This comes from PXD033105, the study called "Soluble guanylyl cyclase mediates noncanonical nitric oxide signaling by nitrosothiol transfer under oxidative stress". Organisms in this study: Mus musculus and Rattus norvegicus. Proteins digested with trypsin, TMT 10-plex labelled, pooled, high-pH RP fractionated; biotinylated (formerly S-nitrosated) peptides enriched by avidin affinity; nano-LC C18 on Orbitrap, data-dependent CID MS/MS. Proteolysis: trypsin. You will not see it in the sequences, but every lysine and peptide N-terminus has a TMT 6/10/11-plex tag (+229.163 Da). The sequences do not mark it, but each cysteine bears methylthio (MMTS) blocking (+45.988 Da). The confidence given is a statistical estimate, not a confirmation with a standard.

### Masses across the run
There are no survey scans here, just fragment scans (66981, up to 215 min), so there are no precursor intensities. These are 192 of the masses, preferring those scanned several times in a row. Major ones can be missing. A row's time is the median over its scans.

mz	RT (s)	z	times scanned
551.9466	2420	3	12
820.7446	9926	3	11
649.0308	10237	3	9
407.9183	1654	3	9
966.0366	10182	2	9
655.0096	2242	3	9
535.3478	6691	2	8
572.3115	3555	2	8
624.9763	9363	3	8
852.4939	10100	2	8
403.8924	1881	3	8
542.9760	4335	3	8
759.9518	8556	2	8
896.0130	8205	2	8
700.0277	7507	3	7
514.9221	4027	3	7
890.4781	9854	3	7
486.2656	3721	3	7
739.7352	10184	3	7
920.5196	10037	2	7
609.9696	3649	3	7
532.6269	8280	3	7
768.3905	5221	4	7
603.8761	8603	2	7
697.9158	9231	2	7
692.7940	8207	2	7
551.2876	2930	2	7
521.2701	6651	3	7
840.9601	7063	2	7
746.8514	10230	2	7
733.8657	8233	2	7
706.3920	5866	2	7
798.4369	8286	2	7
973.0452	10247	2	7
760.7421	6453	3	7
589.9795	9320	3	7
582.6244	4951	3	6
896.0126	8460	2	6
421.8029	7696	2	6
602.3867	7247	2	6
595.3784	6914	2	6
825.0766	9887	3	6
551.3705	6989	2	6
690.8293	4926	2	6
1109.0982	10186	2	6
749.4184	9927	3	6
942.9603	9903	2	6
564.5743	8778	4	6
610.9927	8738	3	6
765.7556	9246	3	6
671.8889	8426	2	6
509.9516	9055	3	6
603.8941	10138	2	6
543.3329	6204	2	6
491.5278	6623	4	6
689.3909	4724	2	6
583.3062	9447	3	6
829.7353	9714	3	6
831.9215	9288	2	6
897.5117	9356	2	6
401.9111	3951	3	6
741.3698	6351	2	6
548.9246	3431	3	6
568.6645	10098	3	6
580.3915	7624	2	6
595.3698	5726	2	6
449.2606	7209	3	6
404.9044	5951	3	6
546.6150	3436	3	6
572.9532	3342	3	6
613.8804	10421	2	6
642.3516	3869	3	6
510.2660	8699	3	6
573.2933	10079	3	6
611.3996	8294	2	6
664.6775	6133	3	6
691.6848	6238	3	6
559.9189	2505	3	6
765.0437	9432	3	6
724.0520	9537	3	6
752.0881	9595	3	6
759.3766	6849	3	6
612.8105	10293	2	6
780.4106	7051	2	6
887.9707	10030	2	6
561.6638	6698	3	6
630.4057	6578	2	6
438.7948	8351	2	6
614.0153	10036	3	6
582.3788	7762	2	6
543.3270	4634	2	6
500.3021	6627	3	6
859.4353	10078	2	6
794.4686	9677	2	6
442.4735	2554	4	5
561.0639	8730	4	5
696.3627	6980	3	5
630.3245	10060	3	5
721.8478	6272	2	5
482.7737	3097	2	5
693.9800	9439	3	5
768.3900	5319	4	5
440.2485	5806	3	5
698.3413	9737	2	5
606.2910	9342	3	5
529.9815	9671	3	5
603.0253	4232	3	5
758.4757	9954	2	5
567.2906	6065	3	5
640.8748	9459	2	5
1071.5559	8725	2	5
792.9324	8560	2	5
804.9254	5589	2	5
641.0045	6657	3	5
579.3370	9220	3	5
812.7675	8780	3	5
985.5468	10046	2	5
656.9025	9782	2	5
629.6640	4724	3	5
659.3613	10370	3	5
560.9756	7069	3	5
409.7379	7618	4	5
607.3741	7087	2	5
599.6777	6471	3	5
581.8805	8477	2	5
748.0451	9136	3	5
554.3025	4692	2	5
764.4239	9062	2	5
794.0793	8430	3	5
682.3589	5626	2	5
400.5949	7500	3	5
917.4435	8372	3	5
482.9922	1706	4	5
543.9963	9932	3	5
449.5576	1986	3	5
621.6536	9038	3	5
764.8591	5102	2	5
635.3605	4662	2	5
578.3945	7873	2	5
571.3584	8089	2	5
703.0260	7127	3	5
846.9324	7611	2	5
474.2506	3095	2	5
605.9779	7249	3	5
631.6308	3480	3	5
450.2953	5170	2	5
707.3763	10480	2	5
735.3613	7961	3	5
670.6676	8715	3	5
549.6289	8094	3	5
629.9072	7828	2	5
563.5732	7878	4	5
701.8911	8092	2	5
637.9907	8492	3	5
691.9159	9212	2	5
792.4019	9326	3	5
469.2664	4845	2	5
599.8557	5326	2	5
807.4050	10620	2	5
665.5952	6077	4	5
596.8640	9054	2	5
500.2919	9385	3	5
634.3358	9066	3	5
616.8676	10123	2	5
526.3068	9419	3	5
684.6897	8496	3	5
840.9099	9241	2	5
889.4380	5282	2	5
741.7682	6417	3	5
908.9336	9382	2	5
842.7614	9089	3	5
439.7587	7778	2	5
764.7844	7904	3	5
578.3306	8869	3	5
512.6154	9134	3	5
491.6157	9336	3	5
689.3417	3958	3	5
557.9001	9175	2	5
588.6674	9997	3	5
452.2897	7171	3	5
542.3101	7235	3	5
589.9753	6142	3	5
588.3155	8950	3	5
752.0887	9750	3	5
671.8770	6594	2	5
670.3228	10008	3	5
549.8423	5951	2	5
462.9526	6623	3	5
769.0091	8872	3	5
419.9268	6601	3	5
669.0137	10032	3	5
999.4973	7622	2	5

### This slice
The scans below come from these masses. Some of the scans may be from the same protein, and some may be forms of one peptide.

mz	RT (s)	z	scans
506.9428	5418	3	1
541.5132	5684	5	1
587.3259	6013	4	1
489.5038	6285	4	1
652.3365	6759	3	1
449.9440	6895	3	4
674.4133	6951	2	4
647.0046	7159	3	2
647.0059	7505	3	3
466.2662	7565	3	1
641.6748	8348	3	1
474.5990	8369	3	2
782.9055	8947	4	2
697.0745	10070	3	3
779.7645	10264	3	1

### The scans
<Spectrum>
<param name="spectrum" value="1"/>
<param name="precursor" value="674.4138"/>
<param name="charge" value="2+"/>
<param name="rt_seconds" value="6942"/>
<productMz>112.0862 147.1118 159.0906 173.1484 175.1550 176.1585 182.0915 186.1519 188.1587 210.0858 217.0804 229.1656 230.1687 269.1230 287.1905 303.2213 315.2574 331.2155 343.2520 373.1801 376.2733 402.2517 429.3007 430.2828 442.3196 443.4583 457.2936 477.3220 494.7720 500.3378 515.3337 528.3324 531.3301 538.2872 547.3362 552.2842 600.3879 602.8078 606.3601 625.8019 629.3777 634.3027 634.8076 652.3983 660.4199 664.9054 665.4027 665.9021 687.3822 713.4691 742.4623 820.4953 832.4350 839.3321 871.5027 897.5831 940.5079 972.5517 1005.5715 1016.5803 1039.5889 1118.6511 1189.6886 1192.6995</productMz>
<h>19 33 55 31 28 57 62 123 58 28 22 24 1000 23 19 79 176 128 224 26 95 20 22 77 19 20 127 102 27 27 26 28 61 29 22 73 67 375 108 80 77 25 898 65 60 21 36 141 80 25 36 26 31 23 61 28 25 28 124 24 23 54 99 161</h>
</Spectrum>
Interpretation: INATLETK
Conf.: near certain, 99%
Next best: none found
Protein: Myosin-7 (Myh7, P02564, Rattus norvegicus) (or a close relative)
Peaks accounted for: 230.1687: cleaved tag, 315.2574: a1, 343.2520: b1, 376.2733: y1, 429.3007: a2, 457.2936: b2, 477.3220: y2, 494.7720: y7-NH3 2+, 500.3378: a3, 528.3324: b3, 606.3601: y3, 629.3777: b4, 665.4027: precursor-H2O 2+, 665.9021: precursor-NH3 2+, 742.4623: b5, 820.4953: y5, 871.5027: b6, 972.5517: b7, 1005.5715: y7

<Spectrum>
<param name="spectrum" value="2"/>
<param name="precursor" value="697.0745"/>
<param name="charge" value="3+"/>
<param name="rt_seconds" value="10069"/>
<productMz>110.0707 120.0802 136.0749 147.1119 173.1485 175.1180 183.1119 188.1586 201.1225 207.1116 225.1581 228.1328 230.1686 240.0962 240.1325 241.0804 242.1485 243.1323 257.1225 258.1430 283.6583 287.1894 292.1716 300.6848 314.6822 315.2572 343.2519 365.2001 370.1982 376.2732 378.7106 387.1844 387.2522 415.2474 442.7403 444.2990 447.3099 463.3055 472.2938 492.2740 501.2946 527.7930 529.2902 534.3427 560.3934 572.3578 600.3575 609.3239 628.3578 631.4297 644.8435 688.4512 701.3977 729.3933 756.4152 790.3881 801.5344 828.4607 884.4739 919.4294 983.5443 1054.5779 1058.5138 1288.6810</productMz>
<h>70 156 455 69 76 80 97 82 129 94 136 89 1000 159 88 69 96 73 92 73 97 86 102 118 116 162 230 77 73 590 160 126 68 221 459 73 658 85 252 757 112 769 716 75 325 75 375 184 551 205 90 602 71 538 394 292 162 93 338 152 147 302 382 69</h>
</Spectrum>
Interpretation: GQNVQQVAYAIGALAK
Conf.: near certain, 99%
Next best: none found
Protein: Myosin-7 (Myh7, P02564, Rattus norvegicus)
Peaks accounted for: 136.0749: Imm-Y, 228.1328: internal-VQ, 230.1686: cleaved tag, 242.1485: internal-AIG, 257.1225: internal-QQ, 287.1894: b1, 376.2732: y1, 387.2522: a2, 415.2474: b2, 447.3099: y2, 501.2946: a3, 529.2902: b3, 560.3934: y3, 628.3578: b4, 631.4297: y4, 688.4512: y5, 756.4152: b5, 801.5344: y6, 884.4739: b6, 983.5443: b7, 1054.5779: b8, 1288.6810: b10

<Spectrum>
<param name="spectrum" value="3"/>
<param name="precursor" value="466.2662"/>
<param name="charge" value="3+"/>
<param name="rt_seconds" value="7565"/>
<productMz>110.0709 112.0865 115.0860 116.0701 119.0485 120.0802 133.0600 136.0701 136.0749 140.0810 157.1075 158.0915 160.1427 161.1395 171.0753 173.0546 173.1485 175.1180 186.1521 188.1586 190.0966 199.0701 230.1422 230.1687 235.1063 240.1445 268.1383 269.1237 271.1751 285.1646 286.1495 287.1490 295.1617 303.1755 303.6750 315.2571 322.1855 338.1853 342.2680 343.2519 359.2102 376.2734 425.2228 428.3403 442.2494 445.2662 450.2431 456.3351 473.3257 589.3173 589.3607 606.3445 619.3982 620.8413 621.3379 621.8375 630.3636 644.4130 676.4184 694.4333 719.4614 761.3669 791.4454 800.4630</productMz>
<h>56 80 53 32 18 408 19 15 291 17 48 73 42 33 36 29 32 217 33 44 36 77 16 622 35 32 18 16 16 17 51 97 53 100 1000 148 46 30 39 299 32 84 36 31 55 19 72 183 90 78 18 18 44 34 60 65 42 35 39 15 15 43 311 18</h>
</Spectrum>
Interpretation: ILYGDFRQR
Conf.: near certain, 99%
Next best: none found
Protein: Myosin-7 (Myh7, P02564, Rattus norvegicus) (or a close relative)
Peaks accounted for: 112.0865: Imm-R-NH3, 120.0802: Imm-F, 136.0749: Imm-Y, 157.1075: y1-H2O, 158.0915: y1-NH3, 173.0546: internal-GD, 175.1180: y1, 230.1422: y3 2+, 230.1687: cleaved tag, 285.1646: y2-H2O, 286.1495: y2-NH3, 295.1617: y4-NH3 2+, 303.1755: y2, 303.6750: y4 2+, 315.2571: a1, 343.2519: b1, 428.3403: a2, 442.2494: y3-NH3, 456.3351: b2, 589.3173: y4-NH3, 606.3445: y4, 619.3982: b3, 676.4184: b4, 761.3669: y6-NH3, 791.4454: b5

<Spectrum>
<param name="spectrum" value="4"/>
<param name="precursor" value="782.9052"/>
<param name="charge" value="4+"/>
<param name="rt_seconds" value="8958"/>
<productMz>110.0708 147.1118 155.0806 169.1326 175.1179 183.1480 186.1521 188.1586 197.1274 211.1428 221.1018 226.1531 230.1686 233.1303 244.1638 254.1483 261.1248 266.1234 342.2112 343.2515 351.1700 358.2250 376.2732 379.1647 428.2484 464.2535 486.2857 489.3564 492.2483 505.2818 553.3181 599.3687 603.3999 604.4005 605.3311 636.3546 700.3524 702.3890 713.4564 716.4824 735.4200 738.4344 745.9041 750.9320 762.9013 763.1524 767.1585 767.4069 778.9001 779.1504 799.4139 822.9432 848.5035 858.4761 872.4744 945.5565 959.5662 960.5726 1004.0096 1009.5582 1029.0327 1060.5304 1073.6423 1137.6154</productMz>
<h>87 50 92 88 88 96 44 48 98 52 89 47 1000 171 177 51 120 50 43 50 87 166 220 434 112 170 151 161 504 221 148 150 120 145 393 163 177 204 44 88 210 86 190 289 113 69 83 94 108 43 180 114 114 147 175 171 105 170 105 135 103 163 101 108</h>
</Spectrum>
Interpretation: CIIPNETKSPGVM[Oxidation]DNPLVM[Oxidation]HQLR
Conf.: near certain, 99%
Next best: none found
Protein: Myosin-7 (Myh7, P02564, Rattus norvegicus)
Peaks accounted for: 110.0708: Imm-H, 175.1179: y1, 230.1686: cleaved tag, 254.1483: internal-PGV, 351.1700: a1, 379.1647: b1, 464.2535: a2, 492.2483: b2, 505.2818: y8 2+, 553.3181: y4, 599.3687: internal-KSPG, 605.3311: b3, 636.3546: y5-CH4SO, 700.3524: y5, 702.3890: b4, 735.4200: y6-CH4SO, 745.9041: b9 2+, 799.4139: y6, 822.9432: b11 2+, 848.5035: y7-CH4SO, 872.4744: b12 2+, 945.5565: y8-CH4SO, 1009.5582: y8, 1060.5304: b15 2+

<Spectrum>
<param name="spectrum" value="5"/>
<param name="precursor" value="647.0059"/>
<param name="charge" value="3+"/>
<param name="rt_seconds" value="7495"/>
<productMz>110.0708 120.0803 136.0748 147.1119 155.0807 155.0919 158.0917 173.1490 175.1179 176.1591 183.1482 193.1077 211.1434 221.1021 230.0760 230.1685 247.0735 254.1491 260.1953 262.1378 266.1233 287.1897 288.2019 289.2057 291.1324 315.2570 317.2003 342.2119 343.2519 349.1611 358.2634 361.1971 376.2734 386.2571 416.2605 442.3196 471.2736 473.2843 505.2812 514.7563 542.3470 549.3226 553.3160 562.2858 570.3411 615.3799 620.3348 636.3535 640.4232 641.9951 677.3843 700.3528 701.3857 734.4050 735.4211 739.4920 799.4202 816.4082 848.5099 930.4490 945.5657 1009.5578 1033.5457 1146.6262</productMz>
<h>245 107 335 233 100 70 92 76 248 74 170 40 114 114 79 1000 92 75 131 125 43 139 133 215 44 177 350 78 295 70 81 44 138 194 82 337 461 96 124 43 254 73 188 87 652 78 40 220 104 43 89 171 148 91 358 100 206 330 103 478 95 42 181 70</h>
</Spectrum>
Against scan 4, the neutral mass is about 1189.60 Da lighter. The peaks in common include scan 4's y1, y4, y5, y6, y8 and y8 2+.
Interpretation: SPGVMDNPLVM[Oxidation]HQLR
Conf.: near certain, 99%
Next best: none found
Protein: Myosin-7 (Myh7, P02564, Rattus norvegicus)
Peaks accounted for: 110.0708: Imm-H, 155.0807: internal-PG, 158.0917: y1-NH3, 175.1179: y1, 183.1482: internal-PL-CO, 211.1434: internal-PL, 230.0760: internal-DN, 230.1685: cleaved tag, 247.0735: internal-MD, 254.1491: internal-PGV, 266.1233: internal-HQ, 288.2019: y2, 289.2057: a1, 317.2003: b1, 386.2571: a2, 416.2605: y3, 471.2736: b3, 473.2843: y8-CH4SO 2+, 505.2812: y8 2+, 542.3470: a4, 553.3160: y4, 570.3411: b4, 636.3535: y5-CH4SO, 700.3528: y5, 701.3857: b5, 735.4211: y6-CH4SO, 799.4202: y6, 816.4082: b6, 848.5099: y7-CH4SO, 930.4490: b7, 1009.5578: y8

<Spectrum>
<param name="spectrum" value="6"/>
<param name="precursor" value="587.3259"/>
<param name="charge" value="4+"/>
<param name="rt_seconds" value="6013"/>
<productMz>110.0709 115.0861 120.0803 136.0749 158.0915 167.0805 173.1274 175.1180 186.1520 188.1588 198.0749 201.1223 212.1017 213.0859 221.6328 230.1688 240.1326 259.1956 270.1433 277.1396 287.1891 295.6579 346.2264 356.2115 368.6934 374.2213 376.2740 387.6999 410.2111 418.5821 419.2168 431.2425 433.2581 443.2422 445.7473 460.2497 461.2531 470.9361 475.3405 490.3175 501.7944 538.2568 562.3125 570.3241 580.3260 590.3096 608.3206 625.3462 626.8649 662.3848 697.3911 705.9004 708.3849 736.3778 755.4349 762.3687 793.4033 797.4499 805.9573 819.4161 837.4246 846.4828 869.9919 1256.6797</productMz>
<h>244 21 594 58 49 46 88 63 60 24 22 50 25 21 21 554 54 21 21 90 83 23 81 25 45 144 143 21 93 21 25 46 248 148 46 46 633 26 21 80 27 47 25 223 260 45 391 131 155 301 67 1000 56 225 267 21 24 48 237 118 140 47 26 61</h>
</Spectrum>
Interpretation: GSSFQTVSALHRENLNK
Conf.: near certain, 99%
Next best: none found
Protein: Myosin-7 (Myh7, P02564, Rattus norvegicus) (or a close relative)
Peaks accounted for: 110.0709: Imm-H, 120.0803: Imm-F, 173.1274: internal-TV-CO, 201.1223: internal-TV, 230.1688: cleaved tag, 259.1956: a1, 287.1891: b1, 346.2264: a2, 356.2115: b2-H2O, 374.2213: b2, 376.2740: y1, 433.2581: a3, 443.2422: b3-H2O, 461.2531: b3, 470.9361: y10 3+, 490.3175: y2, 501.7944: y6 2+, 570.3241: y7 2+, 580.3260: y13 3+, 590.3096: b4-H2O, 608.3206: b4, 626.8649: y8 2+, 662.3848: y9 2+, 697.3911: y10-NH3 2+, 705.9004: y10 2+, 708.3849: a5, 736.3778: b5, 755.4349: y11 2+, 797.4499: y12-NH3 2+, 805.9573: y12 2+, 819.4161: b6-H2O, 837.4246: b6, 846.4828: y5, 869.9919: y13 2+

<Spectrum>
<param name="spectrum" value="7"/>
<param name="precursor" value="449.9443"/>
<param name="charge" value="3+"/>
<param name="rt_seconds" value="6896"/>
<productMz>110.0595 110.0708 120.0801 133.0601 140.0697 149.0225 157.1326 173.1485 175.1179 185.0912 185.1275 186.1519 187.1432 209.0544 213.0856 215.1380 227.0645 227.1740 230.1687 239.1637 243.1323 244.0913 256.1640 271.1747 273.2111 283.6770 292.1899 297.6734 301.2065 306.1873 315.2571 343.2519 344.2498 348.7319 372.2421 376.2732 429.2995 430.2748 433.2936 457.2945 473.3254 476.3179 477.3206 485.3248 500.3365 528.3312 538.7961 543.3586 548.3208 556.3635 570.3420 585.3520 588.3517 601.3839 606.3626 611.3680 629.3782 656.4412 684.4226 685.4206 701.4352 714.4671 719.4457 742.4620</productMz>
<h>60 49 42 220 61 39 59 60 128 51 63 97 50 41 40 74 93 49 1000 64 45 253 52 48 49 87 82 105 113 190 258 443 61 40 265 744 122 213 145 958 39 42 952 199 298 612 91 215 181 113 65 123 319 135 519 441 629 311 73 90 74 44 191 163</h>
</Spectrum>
Same neutral mass as scan 1, in a different charge state. Shared peaks include that scan's b1, b2, b3, b4, b5, y1, y2 and y3.
Interpretation: INATLETK
Conf.: near certain, 99%
Next best: none found
Protein: Myosin-7 (Myh7, P02564, Rattus norvegicus) (or a close relative)
Peaks accounted for: 187.1432: internal-TL-CO, 215.1380: internal-TL, 230.1687: cleaved tag, 239.1637: y2 2+, 243.1323: internal-LE, 315.2571: a1, 343.2519: b1, 376.2732: y1, 429.2995: a2, 457.2945: b2, 477.3206: y2, 500.3365: a3, 528.3312: b3, 588.3517: y3-H2O, 601.3839: a4, 606.3626: y3, 611.3680: b4-H2O, 629.3782: b4, 701.4352: y4-H2O, 714.4671: a5, 719.4457: y4, 742.4620: b5

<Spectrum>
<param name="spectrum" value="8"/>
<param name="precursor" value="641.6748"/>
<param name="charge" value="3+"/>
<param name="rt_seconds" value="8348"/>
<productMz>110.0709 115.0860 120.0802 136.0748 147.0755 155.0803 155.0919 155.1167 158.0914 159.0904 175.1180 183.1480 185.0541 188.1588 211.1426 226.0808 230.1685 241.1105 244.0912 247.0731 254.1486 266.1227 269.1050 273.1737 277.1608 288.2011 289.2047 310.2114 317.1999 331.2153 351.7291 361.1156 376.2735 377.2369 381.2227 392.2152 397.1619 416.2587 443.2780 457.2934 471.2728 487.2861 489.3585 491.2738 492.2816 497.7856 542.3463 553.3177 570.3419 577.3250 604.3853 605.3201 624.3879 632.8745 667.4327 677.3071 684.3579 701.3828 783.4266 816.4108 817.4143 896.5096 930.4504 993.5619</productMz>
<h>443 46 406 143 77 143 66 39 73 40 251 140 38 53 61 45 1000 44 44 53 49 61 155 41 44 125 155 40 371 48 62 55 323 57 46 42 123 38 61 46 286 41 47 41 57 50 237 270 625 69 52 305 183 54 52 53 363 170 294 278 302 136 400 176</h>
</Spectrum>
Relative to scan 5, this peptide measures about 15.99 Da lighter. Shared peaks include scan 5's b4, b5, b6, b7, y1, y2, y3 and y4. Moved by the same mass: that scan's y5 to 684.3579, y6 to 783.4266, y8 to 993.5619.
Interpretation: SPGVMDNPLVMHQLR
Conf.: near certain, 99%
Next best: none found
Protein: Myosin-7 (Myh7, P02564, Rattus norvegicus)
Peaks accounted for: 110.0709: Imm-H, 155.0803: internal-PG, 158.0914: y1-NH3, 175.1180: y1, 183.1480: internal-PL-CO, 211.1426: internal-PL, 230.1685: cleaved tag, 241.1105: internal-MH-CO, 247.0731: internal-MD, 254.1486: internal-PGV, 266.1227: internal-HQ, 269.1050: internal-MH, 277.1608: y4 2+, 288.2011: y2, 289.2047: a1, 310.2114: internal-PLV, 317.1999: b1, 361.1156: internal-MDN, 392.2152: y6 2+, 397.1619: internal-MHQ, 416.2587: y3, 443.2780: a3, 471.2728: b3, 542.3463: a4, 553.3177: y4, 570.3419: b4, 684.3579: y5, 701.3828: b5, 783.4266: y6, 816.4108: b6, 896.5096: y7, 930.4504: b7, 993.5619: y8

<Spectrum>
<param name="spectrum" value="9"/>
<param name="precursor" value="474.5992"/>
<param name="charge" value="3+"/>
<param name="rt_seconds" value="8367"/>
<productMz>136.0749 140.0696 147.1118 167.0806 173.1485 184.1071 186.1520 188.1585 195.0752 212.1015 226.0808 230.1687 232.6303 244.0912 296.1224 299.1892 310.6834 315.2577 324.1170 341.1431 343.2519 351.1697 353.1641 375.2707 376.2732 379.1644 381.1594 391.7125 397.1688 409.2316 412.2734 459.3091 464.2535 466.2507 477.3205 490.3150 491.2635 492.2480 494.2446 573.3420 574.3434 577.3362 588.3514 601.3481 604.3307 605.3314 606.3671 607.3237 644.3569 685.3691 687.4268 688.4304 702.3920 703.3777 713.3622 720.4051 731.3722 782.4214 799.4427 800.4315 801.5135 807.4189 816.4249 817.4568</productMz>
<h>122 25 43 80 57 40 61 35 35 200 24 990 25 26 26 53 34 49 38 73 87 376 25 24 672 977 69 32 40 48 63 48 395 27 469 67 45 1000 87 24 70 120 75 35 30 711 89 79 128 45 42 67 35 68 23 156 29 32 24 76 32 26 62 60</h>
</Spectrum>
Interpretation: CIIPNETK
Conf.: toss-up, 50%
Next best: CLIPNETK, toss-up, 50%
The sequence fits with Ile and with Leu.
Protein: Myosin-7 (Myh7, P02564, Rattus norvegicus) (or a close relative)
Peaks accounted for (first sequence): 184.1071: internal-PN-CO, 212.1015: internal-PN, 226.0808: internal-NE-H2O, 230.1687: cleaved tag, 244.0912: internal-NE, 341.1431: internal-PNE, 351.1697: a1, 376.2732: y1, 379.1644: b1, 409.2316: y5 2+, 459.3091: y2-H2O, 464.2535: a2, 477.3205: y2, 492.2480: b2, 577.3362: a3, 588.3514: y3-H2O, 605.3314: b3, 606.3671: y3, 702.3920: y4-H2O, 703.3777: y4-NH3, 720.4051: y4, 799.4427: y5-H2O, 800.4315: y5-NH3, 816.4249: b5, 817.4568: y5

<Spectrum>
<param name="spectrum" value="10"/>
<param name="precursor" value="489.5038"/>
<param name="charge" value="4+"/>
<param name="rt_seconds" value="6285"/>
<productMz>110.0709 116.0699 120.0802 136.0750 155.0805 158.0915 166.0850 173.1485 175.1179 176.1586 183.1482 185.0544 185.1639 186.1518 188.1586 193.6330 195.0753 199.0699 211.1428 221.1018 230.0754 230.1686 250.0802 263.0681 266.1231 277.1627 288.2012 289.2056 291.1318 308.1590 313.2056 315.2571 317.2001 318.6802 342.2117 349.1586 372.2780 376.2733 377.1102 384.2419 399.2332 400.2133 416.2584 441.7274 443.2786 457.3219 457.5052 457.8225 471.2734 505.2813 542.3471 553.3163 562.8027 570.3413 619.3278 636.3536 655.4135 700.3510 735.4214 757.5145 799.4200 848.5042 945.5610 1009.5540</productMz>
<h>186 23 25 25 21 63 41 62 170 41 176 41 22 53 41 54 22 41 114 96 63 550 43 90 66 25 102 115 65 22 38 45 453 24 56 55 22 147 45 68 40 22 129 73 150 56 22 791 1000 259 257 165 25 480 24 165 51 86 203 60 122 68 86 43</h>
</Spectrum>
Compared with scan 5, this peptide measures about 15.99 Da heavier. The peaks in common include that scan's y1, y2, y3, y4, y5, y6, y8 and y8 2+.
Interpretation: SPGVM[Oxidation]DNPLVM[Oxidation]HQLR
Conf.: near certain, 99%
Next best: none found
Protein: Myosin-7 (Myh7, P02564, Rattus norvegicus)
Peaks accounted for: 110.0709: Imm-H, 155.0805: internal-PG, 158.0915: y1-NH3, 175.1179: y1, 183.1482: internal-PL-CO, 211.1428: internal-PL, 230.0754: internal-DN, 230.1686: cleaved tag, 263.0681: internal-M[Oxidation]D, 266.1231: internal-HQ, 277.1627: y4 2+, 288.2012: y2, 289.2056: a1, 317.2001: b1, 377.1102: internal-M[Oxidation]DN, 399.2332: y3-NH3, 400.2133: y6 2+, 416.2584: y3, 443.2786: a3, 471.2734: b3, 505.2813: y8 2+, 542.3471: a4, 553.3163: y4, 570.3413: b4, 636.3536: y5-CH4SO, 700.3510: y5, 735.4214: y6-CH4SO, 799.4200: y6, 848.5042: y7-CH4SO, 945.5610: y8-CH4SO, 1009.5540: y8

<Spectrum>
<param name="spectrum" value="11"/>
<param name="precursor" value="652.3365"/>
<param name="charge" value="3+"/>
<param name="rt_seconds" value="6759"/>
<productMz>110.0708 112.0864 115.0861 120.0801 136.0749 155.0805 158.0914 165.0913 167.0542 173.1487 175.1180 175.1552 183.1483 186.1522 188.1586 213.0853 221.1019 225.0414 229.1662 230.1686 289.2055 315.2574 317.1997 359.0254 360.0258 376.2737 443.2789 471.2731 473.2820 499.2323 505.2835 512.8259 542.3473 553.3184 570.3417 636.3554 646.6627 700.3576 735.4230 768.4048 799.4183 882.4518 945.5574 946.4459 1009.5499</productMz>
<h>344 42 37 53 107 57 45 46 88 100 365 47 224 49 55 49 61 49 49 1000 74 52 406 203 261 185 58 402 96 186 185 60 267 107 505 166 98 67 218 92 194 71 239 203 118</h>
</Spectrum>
The same neutral mass as scan 10, in a different charge state, but 8 min later. Recurring here: that scan's b3, b4, y1, y4, y5, y6, y8 and y8 2+.
Interpretation: SPGVM[Oxidation]DNPLVM[Oxidation]HQLR
Conf.: near certain, 99%
Next best: none found
Protein: Myosin-7 (Myh7, P02564, Rattus norvegicus)
Peaks accounted for: 110.0708: Imm-H, 112.0864: Imm-R-NH3, 155.0805: internal-PG, 158.0914: y1-NH3, 175.1180: y1, 230.1686: cleaved tag, 289.2055: a1, 317.1997: b1, 443.2789: a3, 471.2731: b3, 473.2820: y8-CH4SO 2+, 505.2835: y8 2+, 542.3473: a4, 553.3184: y4, 570.3417: b4, 636.3554: y5-CH4SO, 646.6627: precursor-NH3 3+, 700.3576: y5, 735.4230: y6-CH4SO, 768.4048: b6-CH4SO, 799.4183: y6, 882.4518: b7-CH4SO, 945.5574: y8-CH4SO, 946.4459: b7, 1009.5499: y8

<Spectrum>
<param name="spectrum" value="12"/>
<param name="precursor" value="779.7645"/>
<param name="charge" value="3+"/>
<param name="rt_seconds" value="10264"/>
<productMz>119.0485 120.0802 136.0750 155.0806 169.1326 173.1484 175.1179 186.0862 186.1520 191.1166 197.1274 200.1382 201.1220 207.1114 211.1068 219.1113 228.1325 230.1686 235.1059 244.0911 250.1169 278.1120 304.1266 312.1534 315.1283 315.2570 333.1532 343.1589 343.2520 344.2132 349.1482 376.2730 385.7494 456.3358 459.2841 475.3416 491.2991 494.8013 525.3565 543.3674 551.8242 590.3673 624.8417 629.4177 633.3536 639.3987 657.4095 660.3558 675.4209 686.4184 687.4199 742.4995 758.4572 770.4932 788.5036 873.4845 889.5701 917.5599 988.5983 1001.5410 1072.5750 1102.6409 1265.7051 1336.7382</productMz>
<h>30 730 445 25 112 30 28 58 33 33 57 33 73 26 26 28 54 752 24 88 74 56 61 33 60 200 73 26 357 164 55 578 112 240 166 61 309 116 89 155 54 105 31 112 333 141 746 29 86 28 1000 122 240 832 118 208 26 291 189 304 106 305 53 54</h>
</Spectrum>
Interpretation: LLSNLFANYAGADAPVDK
Conf.: near certain, 99%
Next best: none found
Protein: Myosin-7 (Myh7, P02564, Rattus norvegicus)
Peaks accounted for: 120.0802: Imm-F, 136.0750: Imm-Y, 169.1326: internal-PV-CO, 186.0862: internal-AN, 191.1166: internal-FA-CO, 197.1274: internal-PV, 200.1382: internal-NL-CO, 201.1220: internal-LS, 207.1114: internal-YA-CO, 219.1113: internal-FA, 228.1325: internal-NL, 230.1686: cleaved tag, 235.1059: internal-YA, 244.0911: internal-GAD, 250.1169: internal-NY-CO, 278.1120: internal-NY, 312.1534: internal-PVD, 315.1283: internal-AGAD, 315.2570: a1, 333.1532: internal-FAN, 343.2520: b1, 344.2132: y4 2+, 349.1482: internal-ANY, 376.2730: y1, 456.3358: b2, 491.2991: y2, 525.3565: b3-H2O, 543.3674: b3, 590.3673: y3, 629.4177: a4, 639.3987: b4-H2O, 657.4095: b4, 687.4199: y4, 742.4995: a5, 758.4572: y5, 770.4932: b5, 873.4845: y6, 889.5701: a6, 917.5599: b6, 988.5983: b7, 1001.5410: y8, 1072.5750: y9, 1102.6409: b8, 1265.7051: b9, 1336.7382: b10

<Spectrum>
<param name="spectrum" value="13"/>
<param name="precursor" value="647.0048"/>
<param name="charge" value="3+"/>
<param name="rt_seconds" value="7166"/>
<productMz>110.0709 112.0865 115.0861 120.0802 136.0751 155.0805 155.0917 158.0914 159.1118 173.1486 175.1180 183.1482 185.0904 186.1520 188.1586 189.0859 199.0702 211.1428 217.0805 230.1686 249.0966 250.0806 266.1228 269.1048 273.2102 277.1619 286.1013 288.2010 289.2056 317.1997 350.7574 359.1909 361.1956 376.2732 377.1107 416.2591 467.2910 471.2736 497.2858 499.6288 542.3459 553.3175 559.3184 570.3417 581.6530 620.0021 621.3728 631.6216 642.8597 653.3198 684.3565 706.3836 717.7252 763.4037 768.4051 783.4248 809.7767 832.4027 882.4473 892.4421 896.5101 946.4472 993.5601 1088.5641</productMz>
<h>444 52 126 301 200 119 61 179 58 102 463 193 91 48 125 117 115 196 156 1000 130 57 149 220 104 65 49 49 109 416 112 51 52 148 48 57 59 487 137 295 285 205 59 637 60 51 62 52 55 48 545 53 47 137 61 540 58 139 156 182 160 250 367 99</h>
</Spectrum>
The same precursor as scan 5, but 5 min earlier. A modification may sit on another residue here, which would move the fragments between the two sites. Recurring here: that scan's b1, b3, b4, y1, y2, y3 and y4.
Interpretation: SPGVM[Oxidation]DNPLVMHQLR
Conf.: near certain, 99%
Next best: none found
Protein: Myosin-7 (Myh7, P02564, Rattus norvegicus)
Peaks accounted for: 110.0709: Imm-H, 112.0865: Imm-R-NH3, 155.0805: internal-PG, 158.0914: y1-NH3, 175.1180: y1, 183.1482: internal-PL-CO, 211.1428: internal-PL, 230.1686: cleaved tag, 266.1228: internal-HQ, 269.1048: internal-MH, 277.1619: y4 2+, 288.2010: y2, 289.2056: a1, 317.1997: b1, 377.1107: internal-M[Oxidation]DN, 416.2591: y3, 471.2736: b3, 497.2858: y8 2+, 542.3459: a4, 553.3175: y4, 570.3417: b4, 684.3565: y5, 768.4051: b6-CH4SO, 783.4248: y6, 832.4027: b6, 882.4473: b7-CH4SO, 896.5101: y7, 946.4472: b7, 993.5601: y8

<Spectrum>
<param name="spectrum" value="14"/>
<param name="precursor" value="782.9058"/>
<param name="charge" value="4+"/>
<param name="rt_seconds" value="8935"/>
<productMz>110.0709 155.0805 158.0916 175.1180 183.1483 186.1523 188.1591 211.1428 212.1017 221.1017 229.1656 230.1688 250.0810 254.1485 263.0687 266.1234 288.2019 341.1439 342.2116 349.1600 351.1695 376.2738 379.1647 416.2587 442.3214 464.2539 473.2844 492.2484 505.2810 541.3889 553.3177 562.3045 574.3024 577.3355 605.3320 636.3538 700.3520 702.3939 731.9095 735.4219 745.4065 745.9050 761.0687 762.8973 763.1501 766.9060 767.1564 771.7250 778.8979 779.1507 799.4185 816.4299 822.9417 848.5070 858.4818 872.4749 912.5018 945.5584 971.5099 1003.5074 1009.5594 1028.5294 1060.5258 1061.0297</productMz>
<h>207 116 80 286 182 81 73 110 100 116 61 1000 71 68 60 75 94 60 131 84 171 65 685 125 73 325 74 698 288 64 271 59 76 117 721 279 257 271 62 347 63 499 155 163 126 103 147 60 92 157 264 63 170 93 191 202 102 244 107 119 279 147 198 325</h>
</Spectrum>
Same precursor as scan 4 and at about the same time. Shared peaks include that scan's b12 2+, b15 2+, y1, y4, y5, y6, y8 and y8 2+.
Interpretation: CIIPNETKSPGVM[Oxidation]DNPLVM[Oxidation]HQLR
Conf.: near certain, 99%
Next best: none found
Protein: Myosin-7 (Myh7, P02564, Rattus norvegicus)
Peaks accounted for: 110.0709: Imm-H, 155.0805: internal-PG, 158.0916: y1-NH3, 175.1180: y1, 183.1483: internal-IP-CO, 211.1428: internal-IP, 212.1017: internal-PN, 230.1688: cleaved tag, 254.1485: internal-PGV, 263.0687: internal-M[Oxidation]D, 266.1234: internal-HQ, 288.2019: y2, 341.1439: internal-PNE, 351.1695: a1, 379.1647: b1, 416.2587: y3, 464.2539: a2, 473.2844: y8-CH4SO 2+, 492.2484: b2, 505.2810: y8 2+, 553.3177: y4, 562.3045: y9 2+, 577.3355: a3, 605.3320: b3, 636.3538: y5-CH4SO, 700.3520: y5, 702.3939: internal-NETK, 735.4219: y6-CH4SO, 745.9050: b9 2+, 766.9060: precursor-CH4SO 4+, 767.1564: precursor-CH4SO 4+ M+1, 771.7250: y18 3+, 799.4185: y6, 816.4299: b5, 822.9417: b11 2+, 848.5070: y7-CH4SO, 872.4749: b12 2+, 912.5018: y7, 945.5584: y8-CH4SO, 1003.5074: b14 2+, 1009.5594: y8, 1060.5258: b15 2+, 1061.0297: b15 2+ M+1

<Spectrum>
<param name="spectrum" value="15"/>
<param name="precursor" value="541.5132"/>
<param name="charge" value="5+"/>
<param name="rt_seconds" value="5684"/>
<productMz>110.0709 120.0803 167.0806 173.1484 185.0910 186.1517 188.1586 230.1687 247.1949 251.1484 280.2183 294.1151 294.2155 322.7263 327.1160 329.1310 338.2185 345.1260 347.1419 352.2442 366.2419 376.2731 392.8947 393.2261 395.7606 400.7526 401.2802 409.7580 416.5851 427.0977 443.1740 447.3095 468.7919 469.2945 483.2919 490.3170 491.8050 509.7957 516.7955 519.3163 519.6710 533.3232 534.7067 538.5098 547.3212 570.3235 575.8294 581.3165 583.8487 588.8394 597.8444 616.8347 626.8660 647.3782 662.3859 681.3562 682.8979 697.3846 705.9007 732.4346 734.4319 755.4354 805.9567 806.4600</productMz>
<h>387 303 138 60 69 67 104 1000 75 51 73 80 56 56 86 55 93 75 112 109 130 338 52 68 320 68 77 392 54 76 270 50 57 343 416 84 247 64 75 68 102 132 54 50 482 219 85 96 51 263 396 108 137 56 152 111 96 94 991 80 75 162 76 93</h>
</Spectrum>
Compared with scan 6, the neutral mass is about 357.26 Da heavier. Shared peaks include that scan's y1, y2, y7 2+, y8 2+, y9 2+, y10 2+, y11 2+ and y12 2+.
Interpretation: KGSSFQTVSALHRENLNK
Conf.: near certain, 99%
Next best: none found
Protein: Myosin-7 (Myh7, P02564, Rattus norvegicus) (or a close relative)
Peaks accounted for: 110.0709: Imm-H, 120.0803: Imm-F, 230.1687: cleaved tag, 251.1484: internal-LH, 294.2155: b1 2+, 322.7263: b2 2+, 366.2419: b3 2+, 376.2731: y1, 400.7526: b4-H2O 2+, 409.7580: b4 2+, 483.2919: b5 2+, 490.3170: y2, 547.3212: b6 2+, 570.3235: y7 2+, 588.8394: b7-H2O 2+, 597.8444: b7 2+, 626.8660: y8 2+, 647.3782: b8 2+, 662.3859: y9 2+, 697.3846: y10-NH3 2+, 705.9007: y10 2+, 755.4354: y11 2+, 805.9567: y12 2+, 806.4600: y12 2+ M+1

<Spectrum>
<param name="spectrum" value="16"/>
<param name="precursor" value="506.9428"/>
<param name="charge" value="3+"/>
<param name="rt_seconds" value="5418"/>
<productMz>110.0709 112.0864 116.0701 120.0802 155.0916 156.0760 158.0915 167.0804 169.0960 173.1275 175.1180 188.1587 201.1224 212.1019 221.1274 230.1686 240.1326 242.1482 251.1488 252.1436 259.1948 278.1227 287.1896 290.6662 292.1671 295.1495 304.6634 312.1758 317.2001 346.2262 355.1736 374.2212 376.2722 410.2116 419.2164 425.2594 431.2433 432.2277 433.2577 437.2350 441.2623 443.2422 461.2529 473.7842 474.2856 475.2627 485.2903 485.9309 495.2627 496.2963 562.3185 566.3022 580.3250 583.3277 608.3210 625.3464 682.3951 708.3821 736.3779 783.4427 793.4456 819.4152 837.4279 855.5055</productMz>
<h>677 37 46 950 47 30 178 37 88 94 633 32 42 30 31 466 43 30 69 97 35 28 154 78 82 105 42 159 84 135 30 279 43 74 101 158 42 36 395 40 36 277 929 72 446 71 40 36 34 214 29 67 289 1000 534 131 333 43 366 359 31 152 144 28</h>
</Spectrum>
Relative to scan 6, the neutral mass is about 827.47 Da lighter. Shared peaks include that scan's b1, b2, b3, b4, b5 and b6. Moved by the same mass, divided by the ion's charge: scan 6's y10 2+ to 292.1671 (y5 2+ here).
Interpretation: GSSFQTVSALHR
Conf.: near certain, 99%
Next best: none found
Protein: Myosin-7 (Myh7, P02564, Rattus norvegicus) (or a close relative)
Peaks accounted for: 110.0709: Imm-H, 112.0864: Imm-R-NH3, 120.0802: Imm-F, 158.0915: y1-NH3, 173.1275: internal-TV-CO, 175.1180: y1, 201.1224: internal-TV, 230.1686: cleaved tag, 251.1488: internal-LH, 259.1948: a1, 287.1896: b1, 292.1671: y5 2+, 295.1495: y2-NH3, 312.1758: y2, 346.2262: a2, 374.2212: b2, 425.2594: y3, 433.2577: a3, 443.2422: b3-H2O, 461.2529: b3, 496.2963: y4, 566.3022: y5-NH3, 580.3250: a4, 583.3277: y5, 608.3210: b4, 682.3951: y6, 708.3821: a5, 736.3779: b5, 783.4427: y7, 819.4152: b6-H2O, 837.4279: b6

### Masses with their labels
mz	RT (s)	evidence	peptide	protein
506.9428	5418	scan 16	GSSFQTVSALHR	Myh7 (or a close relative)
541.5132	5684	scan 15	KGSSFQTVSALHRENLNK	Myh7 (or a close relative)
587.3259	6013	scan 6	GSSFQTVSALHRENLNK	Myh7 (or a close relative)
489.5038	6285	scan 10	SPGVM[Oxidation]DNPLVM[Oxidation]HQLR	Myh7
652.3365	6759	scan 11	SPGVM[Oxidation]DNPLVM[Oxidation]HQLR	Myh7
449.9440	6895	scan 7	INATLETK	Myh7 (or a close relative)
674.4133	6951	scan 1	INATLETK	Myh7 (or a close relative)
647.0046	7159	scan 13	SPGVM[Oxidation]DNPLVMHQLR	Myh7
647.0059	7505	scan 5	SPGVMDNPLVM[Oxidation]HQLR	Myh7
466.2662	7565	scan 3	ILYGDFRQR	Myh7 (or a close relative)
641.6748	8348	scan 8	SPGVMDNPLVMHQLR	Myh7
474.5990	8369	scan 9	CIIPNETK (I or L uncertain)	Myh7 (or a close relative)
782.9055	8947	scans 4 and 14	CIIPNETKSPGVM[Oxidation]DNPLVM[Oxidation]HQLR	Myh7
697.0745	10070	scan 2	GQNVQQVAYAIGALAK	Myh7
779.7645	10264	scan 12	LLSNLFANYAGADAPVDK	Myh7

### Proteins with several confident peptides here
- Scans 1, 2, 3, 4, 5, 6, 7, 8, 9, 10, 11, 12, 13, 14, 15 and 16: 10 peptides of Myosin-7 (Myh7, P02564, Rattus norvegicus). These scans cover residues 414-429, 443-450, 616-633, 640-657, 672-694 and 713-721 of its 1935 residues. 6 of the peptides could also come from a close relative.